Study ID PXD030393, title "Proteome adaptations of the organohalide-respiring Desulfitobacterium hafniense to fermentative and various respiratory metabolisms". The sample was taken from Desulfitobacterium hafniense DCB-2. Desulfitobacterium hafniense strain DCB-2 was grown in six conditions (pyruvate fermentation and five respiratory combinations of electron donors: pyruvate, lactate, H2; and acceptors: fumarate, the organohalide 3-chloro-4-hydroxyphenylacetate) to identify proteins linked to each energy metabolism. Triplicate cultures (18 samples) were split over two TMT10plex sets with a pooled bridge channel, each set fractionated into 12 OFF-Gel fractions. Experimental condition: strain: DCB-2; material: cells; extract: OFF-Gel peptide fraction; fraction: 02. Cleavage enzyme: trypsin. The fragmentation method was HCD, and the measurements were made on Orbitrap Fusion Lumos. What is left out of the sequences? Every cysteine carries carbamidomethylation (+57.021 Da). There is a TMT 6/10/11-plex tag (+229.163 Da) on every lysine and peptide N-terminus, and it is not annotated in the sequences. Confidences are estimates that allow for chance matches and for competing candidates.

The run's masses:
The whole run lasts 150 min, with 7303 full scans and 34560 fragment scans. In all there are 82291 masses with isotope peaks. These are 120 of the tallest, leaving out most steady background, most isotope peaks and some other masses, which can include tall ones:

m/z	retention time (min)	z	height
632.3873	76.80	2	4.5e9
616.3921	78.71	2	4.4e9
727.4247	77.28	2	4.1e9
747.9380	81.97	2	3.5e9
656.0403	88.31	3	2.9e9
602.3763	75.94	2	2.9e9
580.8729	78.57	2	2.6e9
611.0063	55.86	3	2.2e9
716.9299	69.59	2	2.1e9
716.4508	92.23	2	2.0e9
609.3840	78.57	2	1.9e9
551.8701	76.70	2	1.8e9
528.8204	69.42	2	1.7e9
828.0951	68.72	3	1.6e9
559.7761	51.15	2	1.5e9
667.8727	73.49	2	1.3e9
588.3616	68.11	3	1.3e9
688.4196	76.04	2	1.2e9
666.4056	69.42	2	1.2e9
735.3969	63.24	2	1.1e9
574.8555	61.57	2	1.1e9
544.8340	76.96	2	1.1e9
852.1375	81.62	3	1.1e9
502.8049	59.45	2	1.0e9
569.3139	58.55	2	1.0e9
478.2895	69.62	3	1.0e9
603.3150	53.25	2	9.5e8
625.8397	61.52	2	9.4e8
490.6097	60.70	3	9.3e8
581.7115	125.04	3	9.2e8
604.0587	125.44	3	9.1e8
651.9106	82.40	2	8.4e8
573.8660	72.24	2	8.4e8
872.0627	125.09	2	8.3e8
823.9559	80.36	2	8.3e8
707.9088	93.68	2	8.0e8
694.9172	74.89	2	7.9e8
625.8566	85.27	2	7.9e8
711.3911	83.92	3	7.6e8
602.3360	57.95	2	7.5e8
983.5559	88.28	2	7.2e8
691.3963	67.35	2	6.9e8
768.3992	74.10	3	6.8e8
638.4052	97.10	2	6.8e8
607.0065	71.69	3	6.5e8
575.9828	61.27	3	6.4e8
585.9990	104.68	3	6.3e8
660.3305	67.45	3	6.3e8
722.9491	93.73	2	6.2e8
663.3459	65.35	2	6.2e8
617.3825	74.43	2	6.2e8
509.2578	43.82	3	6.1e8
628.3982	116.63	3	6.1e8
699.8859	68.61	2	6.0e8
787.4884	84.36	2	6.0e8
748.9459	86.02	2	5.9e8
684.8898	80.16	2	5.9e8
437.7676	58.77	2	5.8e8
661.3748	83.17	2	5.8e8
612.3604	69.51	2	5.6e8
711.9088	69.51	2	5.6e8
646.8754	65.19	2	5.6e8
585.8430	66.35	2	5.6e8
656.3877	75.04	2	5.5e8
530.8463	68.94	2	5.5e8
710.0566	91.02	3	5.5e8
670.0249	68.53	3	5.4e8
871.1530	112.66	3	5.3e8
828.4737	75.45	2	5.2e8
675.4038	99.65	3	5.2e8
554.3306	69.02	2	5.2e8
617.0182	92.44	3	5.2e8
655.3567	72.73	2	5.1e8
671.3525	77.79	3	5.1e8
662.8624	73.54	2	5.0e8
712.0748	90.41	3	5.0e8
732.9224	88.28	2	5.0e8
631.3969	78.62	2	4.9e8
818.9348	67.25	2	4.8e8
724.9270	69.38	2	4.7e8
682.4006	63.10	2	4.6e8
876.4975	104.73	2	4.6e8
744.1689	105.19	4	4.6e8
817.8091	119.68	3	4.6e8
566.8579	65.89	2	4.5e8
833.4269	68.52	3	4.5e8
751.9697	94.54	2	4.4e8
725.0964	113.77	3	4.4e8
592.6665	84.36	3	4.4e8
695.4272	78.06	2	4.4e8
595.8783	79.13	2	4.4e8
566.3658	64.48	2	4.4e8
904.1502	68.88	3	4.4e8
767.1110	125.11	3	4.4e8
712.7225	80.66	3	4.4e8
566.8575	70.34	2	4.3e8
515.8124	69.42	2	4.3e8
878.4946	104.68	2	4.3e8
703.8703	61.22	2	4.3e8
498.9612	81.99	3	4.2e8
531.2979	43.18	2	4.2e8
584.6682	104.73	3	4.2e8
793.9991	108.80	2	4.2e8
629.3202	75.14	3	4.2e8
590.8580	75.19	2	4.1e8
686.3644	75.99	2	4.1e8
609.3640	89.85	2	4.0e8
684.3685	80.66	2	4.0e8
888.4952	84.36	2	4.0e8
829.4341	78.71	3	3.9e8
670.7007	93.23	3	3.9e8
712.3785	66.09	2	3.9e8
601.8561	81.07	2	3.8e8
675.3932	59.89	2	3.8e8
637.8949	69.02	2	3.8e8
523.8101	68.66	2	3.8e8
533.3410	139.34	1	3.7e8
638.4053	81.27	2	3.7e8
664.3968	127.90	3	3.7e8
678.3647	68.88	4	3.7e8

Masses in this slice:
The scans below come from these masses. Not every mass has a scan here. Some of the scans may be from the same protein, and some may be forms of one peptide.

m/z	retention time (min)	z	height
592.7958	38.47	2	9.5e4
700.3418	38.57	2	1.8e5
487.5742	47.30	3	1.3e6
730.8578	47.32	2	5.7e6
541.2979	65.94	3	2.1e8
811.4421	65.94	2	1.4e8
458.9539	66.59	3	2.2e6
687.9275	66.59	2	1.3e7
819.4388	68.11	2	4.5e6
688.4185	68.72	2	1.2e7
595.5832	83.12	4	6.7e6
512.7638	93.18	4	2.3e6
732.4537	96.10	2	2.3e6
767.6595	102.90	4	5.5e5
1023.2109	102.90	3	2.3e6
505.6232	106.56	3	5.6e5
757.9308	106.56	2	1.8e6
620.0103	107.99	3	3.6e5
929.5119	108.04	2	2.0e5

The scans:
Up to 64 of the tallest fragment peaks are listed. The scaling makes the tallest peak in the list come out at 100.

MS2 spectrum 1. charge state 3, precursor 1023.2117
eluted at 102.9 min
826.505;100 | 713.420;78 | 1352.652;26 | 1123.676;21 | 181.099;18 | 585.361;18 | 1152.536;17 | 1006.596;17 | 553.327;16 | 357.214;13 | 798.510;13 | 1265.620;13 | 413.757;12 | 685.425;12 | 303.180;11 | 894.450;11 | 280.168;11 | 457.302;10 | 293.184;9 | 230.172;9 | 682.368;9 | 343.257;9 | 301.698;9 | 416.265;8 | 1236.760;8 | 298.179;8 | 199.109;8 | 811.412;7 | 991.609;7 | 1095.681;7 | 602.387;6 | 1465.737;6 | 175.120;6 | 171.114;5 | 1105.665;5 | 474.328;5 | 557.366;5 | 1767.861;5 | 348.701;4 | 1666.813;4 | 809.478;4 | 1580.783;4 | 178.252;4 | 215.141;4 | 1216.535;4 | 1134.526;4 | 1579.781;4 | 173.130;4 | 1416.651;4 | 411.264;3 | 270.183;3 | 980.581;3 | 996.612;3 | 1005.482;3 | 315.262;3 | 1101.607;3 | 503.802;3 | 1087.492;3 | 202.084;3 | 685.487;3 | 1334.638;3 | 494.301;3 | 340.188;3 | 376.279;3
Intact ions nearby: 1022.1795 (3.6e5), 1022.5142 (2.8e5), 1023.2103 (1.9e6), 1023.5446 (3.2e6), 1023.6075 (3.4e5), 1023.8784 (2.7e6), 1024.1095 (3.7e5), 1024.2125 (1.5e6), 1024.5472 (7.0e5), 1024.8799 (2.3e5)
Peak annotations: 175.120 y1, 303.180 y3, 416.265 y4, 553.327 y5, 682.368 y6, 811.412 y7, 1087.492 y9, 1216.535 y10, 1416.651 y12, 343.257 b1, 457.302 b2, 585.361 b3, 713.420 b4, 826.505 b5, 1123.676 b8, 1236.760 b9, 894.450 y8-CH4SO, 1152.536 y10-CH4SO, 1265.620 y11-CH4SO, 1352.652 y12-CH4SO, 1465.737 y13-CH4SO, 1579.781 y14-CH4SO, 1666.813 y15-CH4SO, 1767.861 y16-CH4SO, 809.478 b5-NH3, 1006.596 b7-H2O, 1105.665 b8-H2O, 315.262 a1, 557.366 a3, 685.425 a4, 798.510 a5, 1095.681 a8, 171.114 int LG, 181.099 int PT-H2O, 199.109 int PT, 202.084 int SN, 215.141 int IT, 280.168 int PTV-H2O, 298.179 int PTV, 411.264 int LPTV, 230.172 tag ion, 1580.783 y14-CH4SO M+1
Best match: LNQQLPTVITSNLSLEEM[Oxidation]EEHLGAR, very strong, 99%
Protein: IstB domain protein ATP-binding protein (Dhaf_2785, B8FX90)

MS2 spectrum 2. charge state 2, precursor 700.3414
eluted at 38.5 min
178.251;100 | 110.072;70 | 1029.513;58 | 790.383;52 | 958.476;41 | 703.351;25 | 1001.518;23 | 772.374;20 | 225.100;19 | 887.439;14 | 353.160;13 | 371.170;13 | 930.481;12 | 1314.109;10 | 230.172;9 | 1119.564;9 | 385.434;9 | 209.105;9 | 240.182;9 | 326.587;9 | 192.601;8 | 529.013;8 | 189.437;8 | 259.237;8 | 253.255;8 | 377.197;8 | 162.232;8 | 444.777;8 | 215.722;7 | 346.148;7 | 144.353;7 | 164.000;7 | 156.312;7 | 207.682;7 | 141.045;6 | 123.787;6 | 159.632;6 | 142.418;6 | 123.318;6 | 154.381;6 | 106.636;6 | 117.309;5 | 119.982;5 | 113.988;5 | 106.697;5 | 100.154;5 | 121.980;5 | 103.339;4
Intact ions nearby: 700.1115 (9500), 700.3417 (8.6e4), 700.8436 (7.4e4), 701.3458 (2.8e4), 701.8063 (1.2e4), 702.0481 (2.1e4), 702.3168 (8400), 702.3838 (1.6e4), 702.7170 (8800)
Peak annotations: 371.170 y3, 703.351 b4, 790.383 b5, 887.439 b6, 958.476 b7, 1029.513 b8, 353.160 y3-H2O, 772.374 b5-H2O, 930.481 a7, 1001.518 a8, 209.105 int AH, 225.100 int HS, 377.197 int PAAH, 110.072 imm. H, 230.172 tag ion
Best match: EQSESPAAHSQ, very strong, 98%
Protein: IstB domain protein ATP-binding protein (Dhaf_2785, B8FX90)

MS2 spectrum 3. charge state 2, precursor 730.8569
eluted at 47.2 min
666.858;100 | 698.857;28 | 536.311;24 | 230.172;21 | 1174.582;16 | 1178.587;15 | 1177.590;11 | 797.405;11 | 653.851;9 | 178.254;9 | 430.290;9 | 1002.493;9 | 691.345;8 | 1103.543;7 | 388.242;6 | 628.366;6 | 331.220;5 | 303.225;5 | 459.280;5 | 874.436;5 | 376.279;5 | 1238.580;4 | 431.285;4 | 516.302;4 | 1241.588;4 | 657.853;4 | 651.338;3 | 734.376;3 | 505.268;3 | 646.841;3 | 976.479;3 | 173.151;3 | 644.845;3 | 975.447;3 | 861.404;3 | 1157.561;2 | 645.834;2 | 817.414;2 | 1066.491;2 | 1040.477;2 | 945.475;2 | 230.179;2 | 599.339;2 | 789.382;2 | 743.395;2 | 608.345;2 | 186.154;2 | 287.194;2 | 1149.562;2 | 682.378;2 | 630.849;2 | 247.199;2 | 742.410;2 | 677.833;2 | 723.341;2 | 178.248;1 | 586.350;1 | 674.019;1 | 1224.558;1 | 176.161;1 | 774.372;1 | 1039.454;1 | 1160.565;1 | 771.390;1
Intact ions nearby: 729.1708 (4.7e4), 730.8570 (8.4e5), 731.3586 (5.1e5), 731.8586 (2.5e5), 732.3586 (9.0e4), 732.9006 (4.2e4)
Peak annotations: 376.279 y1, 536.311 y2, 651.338 y3, 331.220 b1, 388.242 b2, 459.280 b3, 516.302 b4, 734.376 y4-CH4SO, 1066.491 y8-CH4SO, 599.339 b5-CH4SO, 861.404 b7-CH4SO, 303.225 a1, 431.285 a3, 698.857 precursor-CH4SO++, 230.172 tag ion
Best match: TGAGM[Oxidation]M[Oxidation]DCK, very strong, 99%
Protein: Elongation factor Ts (tsf, B8FRG4)

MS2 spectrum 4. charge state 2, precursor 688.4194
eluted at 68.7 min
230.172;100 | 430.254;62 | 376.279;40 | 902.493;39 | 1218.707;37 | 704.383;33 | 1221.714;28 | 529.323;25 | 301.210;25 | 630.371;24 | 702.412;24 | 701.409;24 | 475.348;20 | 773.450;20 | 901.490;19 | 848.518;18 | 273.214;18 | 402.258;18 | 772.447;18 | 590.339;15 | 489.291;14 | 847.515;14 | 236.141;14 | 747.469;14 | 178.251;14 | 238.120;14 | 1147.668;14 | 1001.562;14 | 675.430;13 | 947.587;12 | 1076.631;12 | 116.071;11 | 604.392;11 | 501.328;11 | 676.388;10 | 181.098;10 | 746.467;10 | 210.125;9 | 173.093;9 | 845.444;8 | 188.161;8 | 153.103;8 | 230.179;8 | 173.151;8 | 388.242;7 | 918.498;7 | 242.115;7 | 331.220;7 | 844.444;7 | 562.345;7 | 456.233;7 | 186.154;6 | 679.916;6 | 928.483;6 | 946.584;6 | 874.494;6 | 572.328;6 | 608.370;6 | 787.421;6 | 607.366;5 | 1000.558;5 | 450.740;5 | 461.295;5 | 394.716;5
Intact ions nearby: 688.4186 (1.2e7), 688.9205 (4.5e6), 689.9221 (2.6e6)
Peak annotations: 376.279 y1, 475.348 y2, 604.392 y3, 675.430 y4, 746.467 y5, 847.515 y6, 946.584 y7, 301.210 b1, 430.254 b2, 529.323 b3, 630.371 b4, 701.409 b5, 772.447 b6, 901.490 b7, 1000.558 b8, 273.214 a1, 402.258 a2, 501.328 a3, 230.172 tag ion
Best match: AEVTAAQ[Deamidated]VK, very strong, 99%
Protein: Elongation factor Ts (tsf, B8FRG4)

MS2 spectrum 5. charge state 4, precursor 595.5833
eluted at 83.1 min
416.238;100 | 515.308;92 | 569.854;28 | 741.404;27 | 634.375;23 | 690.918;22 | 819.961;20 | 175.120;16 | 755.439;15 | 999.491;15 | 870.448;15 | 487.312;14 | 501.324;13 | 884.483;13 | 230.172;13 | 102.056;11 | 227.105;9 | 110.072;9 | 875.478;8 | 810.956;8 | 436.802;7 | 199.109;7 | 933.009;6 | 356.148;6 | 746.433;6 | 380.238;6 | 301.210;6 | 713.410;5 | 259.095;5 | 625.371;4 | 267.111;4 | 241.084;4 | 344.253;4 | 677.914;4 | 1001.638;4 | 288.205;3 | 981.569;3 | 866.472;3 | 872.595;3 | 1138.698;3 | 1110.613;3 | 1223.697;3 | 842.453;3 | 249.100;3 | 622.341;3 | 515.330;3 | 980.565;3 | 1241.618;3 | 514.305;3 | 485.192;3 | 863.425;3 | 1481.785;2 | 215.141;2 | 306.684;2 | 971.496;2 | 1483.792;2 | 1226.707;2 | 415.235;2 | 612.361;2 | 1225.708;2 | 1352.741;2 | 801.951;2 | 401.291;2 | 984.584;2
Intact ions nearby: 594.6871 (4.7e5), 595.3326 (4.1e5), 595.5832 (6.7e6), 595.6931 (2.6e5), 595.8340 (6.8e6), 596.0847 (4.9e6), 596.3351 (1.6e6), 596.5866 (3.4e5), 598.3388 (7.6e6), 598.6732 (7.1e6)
Peak annotations: 175.120 y1, 288.205 y2, 401.291 y3, 515.330 y4, 872.595 y5, 436.802 y5++, 1001.638 y6, 501.324 y6++, 1138.698 y7, 569.854 y7++, 380.238 y7+++, 634.375 y8++, 690.918 y9++, 755.439 y10++, 819.961 y11++, 884.483 y12++, 933.009 y13++, 622.341 y13+++, 301.210 b1, 416.238 b2, 515.308 b3, 612.361 b4, 741.404 b5, 870.448 b6, 999.491 b7, 1241.618 b9, 625.371 y8-H2O++, 746.433 y10-H2O++, 810.956 y11-H2O++, 875.478 y12-H2O++, 487.312 a3, 713.410 a5, 842.453 a6, 971.496 a7, 199.109 int PE-CO, 227.105 int PE, 241.084 int EE-H2O, 249.100 int EH-H2O, 259.095 int EE, 267.111 int EH, 356.148 int PEE, 485.192 int PEEE, 102.056 imm. E, 110.072 imm. H, 230.172 tag ion
Best match: ADVPEEELEHEKNILR, very strong, 99%
Protein: Elongation factor Ts (tsf, B8FRG4)

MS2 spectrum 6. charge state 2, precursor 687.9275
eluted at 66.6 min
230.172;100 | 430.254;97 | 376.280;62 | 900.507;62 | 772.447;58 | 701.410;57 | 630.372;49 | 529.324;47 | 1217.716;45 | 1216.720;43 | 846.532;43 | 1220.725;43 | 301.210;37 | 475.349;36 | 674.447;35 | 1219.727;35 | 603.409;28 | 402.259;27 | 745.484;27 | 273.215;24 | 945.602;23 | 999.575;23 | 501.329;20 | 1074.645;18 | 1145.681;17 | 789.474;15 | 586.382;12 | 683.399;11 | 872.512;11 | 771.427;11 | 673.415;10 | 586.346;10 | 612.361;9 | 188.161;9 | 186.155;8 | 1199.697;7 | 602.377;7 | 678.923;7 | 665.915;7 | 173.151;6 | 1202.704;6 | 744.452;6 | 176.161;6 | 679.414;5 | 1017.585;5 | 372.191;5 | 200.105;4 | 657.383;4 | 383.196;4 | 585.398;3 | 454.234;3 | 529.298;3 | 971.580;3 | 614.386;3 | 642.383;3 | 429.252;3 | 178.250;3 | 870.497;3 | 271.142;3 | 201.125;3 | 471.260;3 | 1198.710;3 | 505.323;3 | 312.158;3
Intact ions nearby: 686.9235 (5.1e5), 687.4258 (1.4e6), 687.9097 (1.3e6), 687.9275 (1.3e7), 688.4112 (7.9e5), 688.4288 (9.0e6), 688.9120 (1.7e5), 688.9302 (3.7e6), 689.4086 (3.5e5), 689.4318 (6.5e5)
Relative to scan 4, this peptide measures about 0.98 Da lighter. The peaks in common include that scan's b1, b2, b3, b4, b5, b6, y1 and y2. Shifted by that mass: that scan's b7 to 900.507, b8 to 999.575, y3 to 603.409, y4 to 674.447, y5 to 745.484.
Peak annotations: 376.280 y1, 475.349 y2, 603.409 y3, 674.447 y4, 745.484 y5, 846.532 y6, 945.602 y7, 1074.645 y8, 301.210 b1, 430.254 b2, 529.324 b3, 630.372 b4, 701.410 b5, 772.447 b6, 900.507 b7, 999.575 b8, 585.398 y3-H2O, 586.382 y3-NH3, 612.361 b4-H2O, 683.399 b5-H2O, 273.215 a1, 402.259 a2, 501.329 a3, 602.377 a4, 673.415 a5, 744.452 a6, 872.512 a7, 971.580 a8, 678.923 precursor-H2O++, 679.414 precursor-NH3++, 200.105 int AQ, 201.125 int VT, 271.142 int AAQ, 372.191 int TAAQ, 230.172 tag ion
Best match: AEVTAAQVK, very strong, 99%
Protein: Elongation factor Ts (tsf, B8FRG4)

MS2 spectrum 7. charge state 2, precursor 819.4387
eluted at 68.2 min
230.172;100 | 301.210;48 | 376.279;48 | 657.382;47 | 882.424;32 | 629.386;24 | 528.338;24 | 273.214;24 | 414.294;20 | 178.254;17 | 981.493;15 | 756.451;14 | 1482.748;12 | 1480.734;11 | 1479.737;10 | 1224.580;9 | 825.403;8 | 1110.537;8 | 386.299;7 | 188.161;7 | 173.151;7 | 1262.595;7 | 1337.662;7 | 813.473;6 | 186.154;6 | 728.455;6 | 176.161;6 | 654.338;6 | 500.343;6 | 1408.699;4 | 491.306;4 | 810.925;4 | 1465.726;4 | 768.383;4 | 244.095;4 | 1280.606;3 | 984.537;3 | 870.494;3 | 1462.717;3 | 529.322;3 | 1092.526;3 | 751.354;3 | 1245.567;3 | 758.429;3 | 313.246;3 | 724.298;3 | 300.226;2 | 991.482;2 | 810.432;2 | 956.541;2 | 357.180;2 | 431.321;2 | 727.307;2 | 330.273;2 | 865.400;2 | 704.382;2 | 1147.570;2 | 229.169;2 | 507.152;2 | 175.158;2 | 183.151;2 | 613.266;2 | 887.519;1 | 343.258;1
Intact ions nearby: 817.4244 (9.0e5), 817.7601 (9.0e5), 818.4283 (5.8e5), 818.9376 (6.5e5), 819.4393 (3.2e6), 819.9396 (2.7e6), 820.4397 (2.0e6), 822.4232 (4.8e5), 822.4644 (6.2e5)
Peak annotations: 376.279 y1, 491.306 y2, 654.338 y3, 768.383 y4, 825.403 y5, 882.424 y6, 981.493 y7, 1110.537 y8, 1224.580 y9, 1337.662 y10, 301.210 b1, 414.294 b2, 528.338 b3, 657.382 b4, 756.451 b5, 813.473 b6, 870.494 b7, 984.537 b8, 1147.570 b9, 1262.595 b10, 751.354 y4-NH3, 865.400 y6-NH3, 1092.526 y8-H2O, 1245.567 b10-NH3, 273.214 a1, 386.299 a2, 500.343 a3, 629.386 a4, 728.455 a5, 956.541 a8, 810.432 precursor-H2O++, 810.925 precursor-NH3++, 244.095 int NE, 357.180 int LNE, 230.172 tag ion
Best match: ALNEVGGNM[Dioxidation]DK, strong, 90%
Protein: Elongation factor Ts (tsf, B8FRG4)

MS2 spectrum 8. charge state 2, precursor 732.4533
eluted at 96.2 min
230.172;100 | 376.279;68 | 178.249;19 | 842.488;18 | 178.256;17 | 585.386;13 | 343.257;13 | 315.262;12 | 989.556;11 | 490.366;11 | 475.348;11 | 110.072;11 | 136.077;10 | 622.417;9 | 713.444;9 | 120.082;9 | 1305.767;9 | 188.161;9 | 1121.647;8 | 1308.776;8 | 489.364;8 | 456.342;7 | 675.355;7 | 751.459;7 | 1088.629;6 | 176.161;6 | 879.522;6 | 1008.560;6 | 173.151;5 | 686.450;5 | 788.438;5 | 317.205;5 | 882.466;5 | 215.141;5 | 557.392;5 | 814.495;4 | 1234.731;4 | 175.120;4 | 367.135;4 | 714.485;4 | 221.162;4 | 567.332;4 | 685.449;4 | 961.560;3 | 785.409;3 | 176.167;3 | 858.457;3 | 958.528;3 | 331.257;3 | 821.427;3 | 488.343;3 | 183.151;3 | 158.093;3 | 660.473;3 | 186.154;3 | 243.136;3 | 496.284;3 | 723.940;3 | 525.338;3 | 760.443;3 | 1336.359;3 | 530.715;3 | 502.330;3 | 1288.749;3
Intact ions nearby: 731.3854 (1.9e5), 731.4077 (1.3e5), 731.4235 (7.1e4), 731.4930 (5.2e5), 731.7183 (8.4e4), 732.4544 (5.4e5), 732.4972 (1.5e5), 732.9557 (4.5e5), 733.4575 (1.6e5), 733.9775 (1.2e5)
Peak annotations: 376.279 y1, 475.348 y2, 622.417 y3, 751.459 y4, 879.522 y5, 1008.560 y6, 1121.647 y7, 343.257 b1, 456.342 b2, 585.386 b3, 713.444 b4, 842.488 b5, 989.556 b6, 1088.629 b7, 315.262 a1, 557.392 a3, 685.449 a4, 814.495 a5, 961.560 a6, 723.940 precursor-NH3++, 120.082 imm. F, 230.172 tag ion
Best match: LLEQEFVK, very strong, 99%
Protein: Elongation factor Ts (tsf, B8FRG4)

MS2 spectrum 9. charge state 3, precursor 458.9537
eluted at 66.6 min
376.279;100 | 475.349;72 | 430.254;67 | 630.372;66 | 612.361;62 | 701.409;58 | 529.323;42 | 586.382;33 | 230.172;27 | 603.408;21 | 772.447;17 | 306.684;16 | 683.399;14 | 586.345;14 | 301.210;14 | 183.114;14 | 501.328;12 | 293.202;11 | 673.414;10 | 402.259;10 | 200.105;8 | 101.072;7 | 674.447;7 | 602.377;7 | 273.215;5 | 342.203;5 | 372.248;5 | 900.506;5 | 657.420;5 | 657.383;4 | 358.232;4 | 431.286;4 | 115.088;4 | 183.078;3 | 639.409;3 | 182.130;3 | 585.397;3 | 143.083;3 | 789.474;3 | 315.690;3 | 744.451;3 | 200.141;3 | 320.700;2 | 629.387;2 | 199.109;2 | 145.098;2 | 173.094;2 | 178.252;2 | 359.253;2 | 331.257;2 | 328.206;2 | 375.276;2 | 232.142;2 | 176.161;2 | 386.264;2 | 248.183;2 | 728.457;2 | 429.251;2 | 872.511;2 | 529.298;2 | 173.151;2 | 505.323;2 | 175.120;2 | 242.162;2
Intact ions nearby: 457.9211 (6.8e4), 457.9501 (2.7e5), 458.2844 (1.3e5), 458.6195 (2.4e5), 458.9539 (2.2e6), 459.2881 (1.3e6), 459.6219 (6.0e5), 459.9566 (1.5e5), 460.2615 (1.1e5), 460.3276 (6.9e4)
The same neutral mass as scan 6, in a different charge state and at about the same time. Shared peaks include scan 6's b4, b5, b6, b7, y1, y2, y3 and y4.
Peak annotations: 376.279 y1, 475.349 y2, 603.408 y3, 674.447 y4, 301.210 b1, 430.254 b2, 529.323 b3, 630.372 b4, 701.409 b5, 772.447 b6, 900.506 b7, 359.253 y1-NH3, 585.397 y3-H2O, 586.382 y3-NH3, 657.420 y4-NH3, 728.457 y5-NH3, 612.361 b4-H2O, 683.399 b5-H2O, 273.215 a1, 402.259 a2, 501.328 a3, 602.377 a4, 673.414 a5, 744.451 a6, 872.511 a7, 115.088 int AA-CO, 143.083 int AA, 145.098 int TA-CO, 173.094 int TA, 200.105 int AQ, 101.072 imm. Q, 230.172 tag ion
Best match: AEVTAAQVK, very strong, 99%
Protein: Elongation factor Ts (tsf, B8FRG4)

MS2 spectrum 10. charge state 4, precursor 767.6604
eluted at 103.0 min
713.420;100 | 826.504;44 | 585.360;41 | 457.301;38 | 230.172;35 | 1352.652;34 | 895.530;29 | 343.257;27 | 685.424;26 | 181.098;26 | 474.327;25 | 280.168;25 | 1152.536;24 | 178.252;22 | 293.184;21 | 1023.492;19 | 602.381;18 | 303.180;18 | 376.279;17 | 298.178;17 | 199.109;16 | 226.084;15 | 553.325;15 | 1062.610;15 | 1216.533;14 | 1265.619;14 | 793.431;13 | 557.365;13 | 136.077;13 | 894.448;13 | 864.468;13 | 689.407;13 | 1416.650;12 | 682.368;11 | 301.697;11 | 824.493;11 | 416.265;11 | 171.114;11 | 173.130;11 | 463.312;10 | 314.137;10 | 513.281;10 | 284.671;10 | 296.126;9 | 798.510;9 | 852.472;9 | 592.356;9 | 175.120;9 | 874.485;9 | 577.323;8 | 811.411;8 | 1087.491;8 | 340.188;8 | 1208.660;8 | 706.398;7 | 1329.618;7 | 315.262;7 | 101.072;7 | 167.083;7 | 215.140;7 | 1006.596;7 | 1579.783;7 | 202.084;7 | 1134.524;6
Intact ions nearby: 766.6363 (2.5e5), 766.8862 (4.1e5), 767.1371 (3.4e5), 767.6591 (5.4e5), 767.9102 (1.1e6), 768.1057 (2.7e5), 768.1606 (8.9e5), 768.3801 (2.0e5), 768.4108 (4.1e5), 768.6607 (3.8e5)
Same neutral mass as scan 1, in a different charge state and at about the same time. Shared peaks include scan 1's y3, y4, y5, y6, y7, y9, y10 and y12.
Peak annotations: 175.120 y1, 303.180 y3, 416.265 y4, 553.325 y5, 682.368 y6, 811.411 y7, 1087.491 y9, 1216.533 y10, 1329.618 y11, 1416.650 y12, 343.257 b1, 457.301 b2, 585.360 b3, 713.420 b4, 826.504 b5, 894.448 y8-CH4SO, 1023.492 y9-CH4SO, 1152.536 y10-CH4SO, 1265.619 y11-CH4SO, 1352.652 y12-CH4SO, 1579.783 y14-CH4SO, 1006.596 b7-H2O, 315.262 a1, 557.365 a3, 685.424 a4, 798.510 a5, 280.168 int PTV-H2O, 298.178 int PTV, 101.072 imm. Q, 230.172 tag ion
Best match: LNQQLPTVITSNLSLEEM[Oxidation]EEHLGAR, very strong, 99%
Protein: IstB domain protein ATP-binding protein (Dhaf_2785, B8FX90)

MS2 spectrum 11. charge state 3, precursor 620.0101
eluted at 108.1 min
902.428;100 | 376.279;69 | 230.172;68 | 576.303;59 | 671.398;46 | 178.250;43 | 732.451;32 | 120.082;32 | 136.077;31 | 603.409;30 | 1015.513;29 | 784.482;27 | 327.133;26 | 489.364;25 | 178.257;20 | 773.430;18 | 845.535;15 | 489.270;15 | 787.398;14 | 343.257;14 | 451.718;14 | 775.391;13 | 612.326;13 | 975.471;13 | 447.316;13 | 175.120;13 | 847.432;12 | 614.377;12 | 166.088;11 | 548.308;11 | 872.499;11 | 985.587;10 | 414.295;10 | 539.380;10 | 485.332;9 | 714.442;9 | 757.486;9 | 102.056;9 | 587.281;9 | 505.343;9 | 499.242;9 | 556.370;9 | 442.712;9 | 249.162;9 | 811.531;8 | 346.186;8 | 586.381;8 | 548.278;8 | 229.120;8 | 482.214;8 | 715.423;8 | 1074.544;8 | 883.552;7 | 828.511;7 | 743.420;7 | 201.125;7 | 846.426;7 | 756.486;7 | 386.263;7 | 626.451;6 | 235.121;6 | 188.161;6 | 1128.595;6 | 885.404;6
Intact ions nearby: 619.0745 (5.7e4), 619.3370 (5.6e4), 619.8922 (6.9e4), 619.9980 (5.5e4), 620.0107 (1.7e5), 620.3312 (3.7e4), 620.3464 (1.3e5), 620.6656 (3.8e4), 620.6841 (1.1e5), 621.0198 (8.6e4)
Peak annotations: 175.120 y1, 346.186 y4, 499.242 y5, 612.326 y6, 775.391 y7, 846.426 y8, 975.471 y9, 1074.544 y10, 343.257 b1, 414.295 b2, 485.332 b3, 614.377 b4, 671.398 b5, 784.482 b6, 883.552 b7, 482.214 y5-NH3, 586.381 a4, 756.486 a6, 102.056 imm. E, 136.077 imm. Y, 230.172 tag ion
Best match: IAAEGIVEAYIH[Oxidation]GGGR, strong, 90%
Protein: Elongation factor Ts (tsf, B8FRG4)

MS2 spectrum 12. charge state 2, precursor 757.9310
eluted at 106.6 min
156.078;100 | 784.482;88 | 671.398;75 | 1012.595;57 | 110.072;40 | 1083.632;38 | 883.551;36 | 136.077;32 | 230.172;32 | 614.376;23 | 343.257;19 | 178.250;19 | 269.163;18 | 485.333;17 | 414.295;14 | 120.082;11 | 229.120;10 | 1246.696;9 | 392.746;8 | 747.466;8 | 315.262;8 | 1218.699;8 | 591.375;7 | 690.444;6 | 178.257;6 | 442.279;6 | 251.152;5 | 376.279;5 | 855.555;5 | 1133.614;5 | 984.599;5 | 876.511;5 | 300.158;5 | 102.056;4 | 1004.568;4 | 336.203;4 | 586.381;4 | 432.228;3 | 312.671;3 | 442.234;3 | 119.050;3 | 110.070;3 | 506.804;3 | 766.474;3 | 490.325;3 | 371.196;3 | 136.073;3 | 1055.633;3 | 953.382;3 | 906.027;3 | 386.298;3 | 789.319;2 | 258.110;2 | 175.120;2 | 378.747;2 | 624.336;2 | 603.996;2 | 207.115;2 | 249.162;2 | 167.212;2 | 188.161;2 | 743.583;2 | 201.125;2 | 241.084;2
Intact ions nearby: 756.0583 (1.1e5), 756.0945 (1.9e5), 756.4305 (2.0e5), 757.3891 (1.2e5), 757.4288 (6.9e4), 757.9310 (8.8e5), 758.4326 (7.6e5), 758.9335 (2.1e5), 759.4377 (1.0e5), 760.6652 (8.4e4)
Compared with scan 11, this peptide measures about 343.16 Da lighter. Shared peaks include scan 11's b1, b2, b3, b4, b5, b6 and b7. Shifted by that mass: scan 11's y5 to 156.078 (y1 here), y6 to 269.163 (y2 here), y7 to 432.228 (y3 here).
Peak annotations: 156.078 y1, 269.163 y2, 432.228 y3, 343.257 b1, 414.295 b2, 485.333 b3, 614.376 b4, 671.398 b5, 784.482 b6, 883.551 b7, 1012.595 b8, 1083.632 b9, 1246.696 b10, 251.152 y2-H2O, 766.474 b6-H2O, 315.262 a1, 386.298 a2, 586.381 a4, 855.555 a7, 984.599 a8, 1055.633 a9, 1218.699 a10, 201.125 int VE-CO, 229.120 int VE, 258.110 int AEG, 300.158 int EGI, 371.196 int AEGI, 102.056 imm. E, 110.072 imm. H, 136.077 imm. Y, 230.172 tag ion
Best match: IAAEGIVEAYIH, very strong, 99%
Protein: Elongation factor Ts (tsf, B8FRG4)

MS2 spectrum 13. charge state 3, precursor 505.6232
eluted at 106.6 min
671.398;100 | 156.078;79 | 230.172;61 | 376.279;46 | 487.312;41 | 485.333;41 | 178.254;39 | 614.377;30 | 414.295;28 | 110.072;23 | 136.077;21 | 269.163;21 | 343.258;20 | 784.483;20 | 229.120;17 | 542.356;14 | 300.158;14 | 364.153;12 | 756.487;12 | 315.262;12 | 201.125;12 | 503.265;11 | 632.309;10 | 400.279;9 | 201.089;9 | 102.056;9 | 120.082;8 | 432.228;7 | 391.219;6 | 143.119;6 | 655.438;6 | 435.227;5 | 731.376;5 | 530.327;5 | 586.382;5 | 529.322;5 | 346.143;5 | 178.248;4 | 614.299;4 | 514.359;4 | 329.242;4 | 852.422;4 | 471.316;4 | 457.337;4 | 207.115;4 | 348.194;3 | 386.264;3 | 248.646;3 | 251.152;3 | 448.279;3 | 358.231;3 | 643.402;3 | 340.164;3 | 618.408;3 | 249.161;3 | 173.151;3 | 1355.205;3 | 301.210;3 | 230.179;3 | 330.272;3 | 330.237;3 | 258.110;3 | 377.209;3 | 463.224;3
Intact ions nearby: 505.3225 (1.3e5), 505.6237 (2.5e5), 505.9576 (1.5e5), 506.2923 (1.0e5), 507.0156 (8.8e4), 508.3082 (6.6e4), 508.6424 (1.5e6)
The same neutral mass as scan 12, in a different charge state and at about the same time. Shared peaks include scan 12's b2, b3, b4, b5, b6, y1, y2 and y3.
Peak annotations: 156.078 y1, 269.163 y2, 432.228 y3, 503.265 y4, 632.309 y5, 731.376 y6, 343.258 b1, 414.295 b2, 485.333 b3, 614.377 b4, 671.398 b5, 784.483 b6, 251.152 y2-H2O, 614.299 y5-H2O, 315.262 a1, 457.337 a3, 586.382 a4, 643.402 a5, 756.487 a6, 201.089 int AE, 201.125 int VE-CO, 229.120 int VE, 258.110 int AEG, 300.158 int EGI, 346.143 int EAY-H2O, 348.194 int AYI, 364.153 int EAY, 463.224 int VEAY, 102.056 imm. E, 110.072 imm. H, 136.077 imm. Y, 230.172 tag ion
Best match: IAAEGIVEAYIH, very strong, 99%
Protein: Elongation factor Ts (tsf, B8FRG4)

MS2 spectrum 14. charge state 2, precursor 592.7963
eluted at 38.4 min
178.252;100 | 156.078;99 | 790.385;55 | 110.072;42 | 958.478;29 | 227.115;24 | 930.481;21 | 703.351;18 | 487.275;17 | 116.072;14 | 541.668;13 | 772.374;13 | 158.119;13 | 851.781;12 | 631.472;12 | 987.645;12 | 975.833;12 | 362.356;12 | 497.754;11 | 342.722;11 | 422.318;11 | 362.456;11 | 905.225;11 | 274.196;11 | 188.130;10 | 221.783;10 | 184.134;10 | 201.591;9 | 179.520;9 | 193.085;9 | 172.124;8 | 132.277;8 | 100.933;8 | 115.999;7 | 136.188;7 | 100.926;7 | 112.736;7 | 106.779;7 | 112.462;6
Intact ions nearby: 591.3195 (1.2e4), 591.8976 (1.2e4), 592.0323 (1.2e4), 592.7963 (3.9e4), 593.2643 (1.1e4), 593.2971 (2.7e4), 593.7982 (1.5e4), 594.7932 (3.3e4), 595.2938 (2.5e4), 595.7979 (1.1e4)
Relative to scan 2, the neutral mass is about 215.09 Da lighter. Shared peaks include that scan's b4, b5 and b7. Moved by the same mass: scan 2's y3 to 156.078 (y1 here).
Peak annotations: 156.078 y1, 227.115 y2, 487.275 b2, 703.351 b4, 790.385 b5, 958.478 b7, 772.374 b5-H2O, 930.481 a7, 110.072 imm. H
Best match: EQSESPAAH, very strong, 99%
Protein: IstB domain protein ATP-binding protein (Dhaf_2785, B8FX90)

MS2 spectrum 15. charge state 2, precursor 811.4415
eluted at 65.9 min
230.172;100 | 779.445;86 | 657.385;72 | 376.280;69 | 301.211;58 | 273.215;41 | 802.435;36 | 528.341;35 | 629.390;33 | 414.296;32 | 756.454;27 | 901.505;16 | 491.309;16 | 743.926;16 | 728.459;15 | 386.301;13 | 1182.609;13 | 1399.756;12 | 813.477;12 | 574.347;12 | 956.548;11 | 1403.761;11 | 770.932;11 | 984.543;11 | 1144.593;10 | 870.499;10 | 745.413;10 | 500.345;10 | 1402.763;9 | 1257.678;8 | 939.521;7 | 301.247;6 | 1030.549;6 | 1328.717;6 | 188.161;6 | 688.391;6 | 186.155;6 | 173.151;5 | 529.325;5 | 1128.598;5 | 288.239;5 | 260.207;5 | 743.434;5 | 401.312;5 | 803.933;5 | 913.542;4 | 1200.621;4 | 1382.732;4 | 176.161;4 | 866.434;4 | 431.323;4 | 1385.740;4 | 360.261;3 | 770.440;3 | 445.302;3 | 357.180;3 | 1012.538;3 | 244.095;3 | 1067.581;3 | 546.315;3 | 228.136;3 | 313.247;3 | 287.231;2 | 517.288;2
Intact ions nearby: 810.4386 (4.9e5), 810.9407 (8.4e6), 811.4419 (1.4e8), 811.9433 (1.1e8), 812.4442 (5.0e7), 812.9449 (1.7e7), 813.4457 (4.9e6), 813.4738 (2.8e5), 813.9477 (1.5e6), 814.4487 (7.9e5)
Compared with scan 7, the neutral mass is about 15.99 Da lighter. The peaks in common include that scan's b3, b4, b5, b6, b7, b8, y1 and y2. Shifted by that mass: scan 7's y6 to 866.434.
Peak annotations: 376.280 y1, 491.309 y2, 866.434 y6, 301.211 b1, 414.296 b2, 528.341 b3, 657.385 b4, 756.454 b5, 813.477 b6, 870.499 b7, 984.543 b8, 574.347 y3-CH4SO, 688.391 y4-CH4SO, 745.413 y5-CH4SO, 901.505 y7-CH4SO, 1030.549 y8-CH4SO, 1144.593 y9-CH4SO, 1257.678 y10-CH4SO, 1067.581 b9-CH4SO, 1182.609 b10-CH4SO, 273.215 a1, 386.301 a2, 500.345 a3, 629.390 a4, 728.459 a5, 956.548 a8, 779.445 precursor-CH4SO++, 802.435 precursor-H2O++, 228.136 int LN, 244.095 int NE, 357.180 int LNE, 230.172 tag ion
Best match: ALNEVGGNM[Oxidation]DK, very strong, 99%
Protein: Elongation factor Ts (tsf, B8FRG4)

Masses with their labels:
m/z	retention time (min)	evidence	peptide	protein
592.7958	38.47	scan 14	EQSESPAAH	IstB domain protein ATP-binding protein (B8FX90)
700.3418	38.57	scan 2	EQSESPAAHSQ	IstB domain protein ATP-binding protein (B8FX90)
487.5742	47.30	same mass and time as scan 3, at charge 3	TGAGM[Oxidation]M[Oxidation]DCK	tsf
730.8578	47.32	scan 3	TGAGM[Oxidation]M[Oxidation]DCK	tsf
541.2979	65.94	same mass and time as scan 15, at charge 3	ALNEVGGNM[Oxidation]DK	tsf
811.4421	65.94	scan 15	ALNEVGGNM[Oxidation]DK	tsf
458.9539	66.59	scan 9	AEVTAAQVK	tsf
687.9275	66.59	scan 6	AEVTAAQVK	tsf
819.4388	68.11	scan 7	ALNEVGGNM[Dioxidation]DK	tsf
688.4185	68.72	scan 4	AEVTAAQ[Deamidated]VK	tsf
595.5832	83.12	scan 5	ADVPEEELEHEKNILR	tsf
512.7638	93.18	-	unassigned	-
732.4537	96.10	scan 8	LLEQEFVK	tsf
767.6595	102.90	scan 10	LNQQLPTVITSNLSLEEM[Oxidation]EEHLGAR	IstB domain protein ATP-binding protein (B8FX90)
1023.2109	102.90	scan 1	LNQQLPTVITSNLSLEEM[Oxidation]EEHLGAR	IstB domain protein ATP-binding protein (B8FX90)
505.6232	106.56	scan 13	IAAEGIVEAYIH	tsf
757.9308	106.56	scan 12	IAAEGIVEAYIH	tsf
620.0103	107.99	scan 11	IAAEGIVEAYIH[Oxidation]GGGR	tsf
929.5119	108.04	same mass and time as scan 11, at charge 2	IAAEGIVEAYIH[Oxidation]GGGR	tsf

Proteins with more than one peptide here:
- Scans 1, 2, 10 and 14: 3 peptides of IstB domain protein ATP-binding protein (Dhaf_2785, B8FX90). These scans cover residues 21-31 and 217-241 of its 275 residues.
- Scans 3, 4, 5, 6, 7, 8, 9, 11, 12, 13 and 15: 7 peptides of Elongation factor Ts (tsf, B8FRG4). These scans cover residues 2-10, 16-24, 26-36, 56-71, 113-128 and 158-165 of its 217 residues.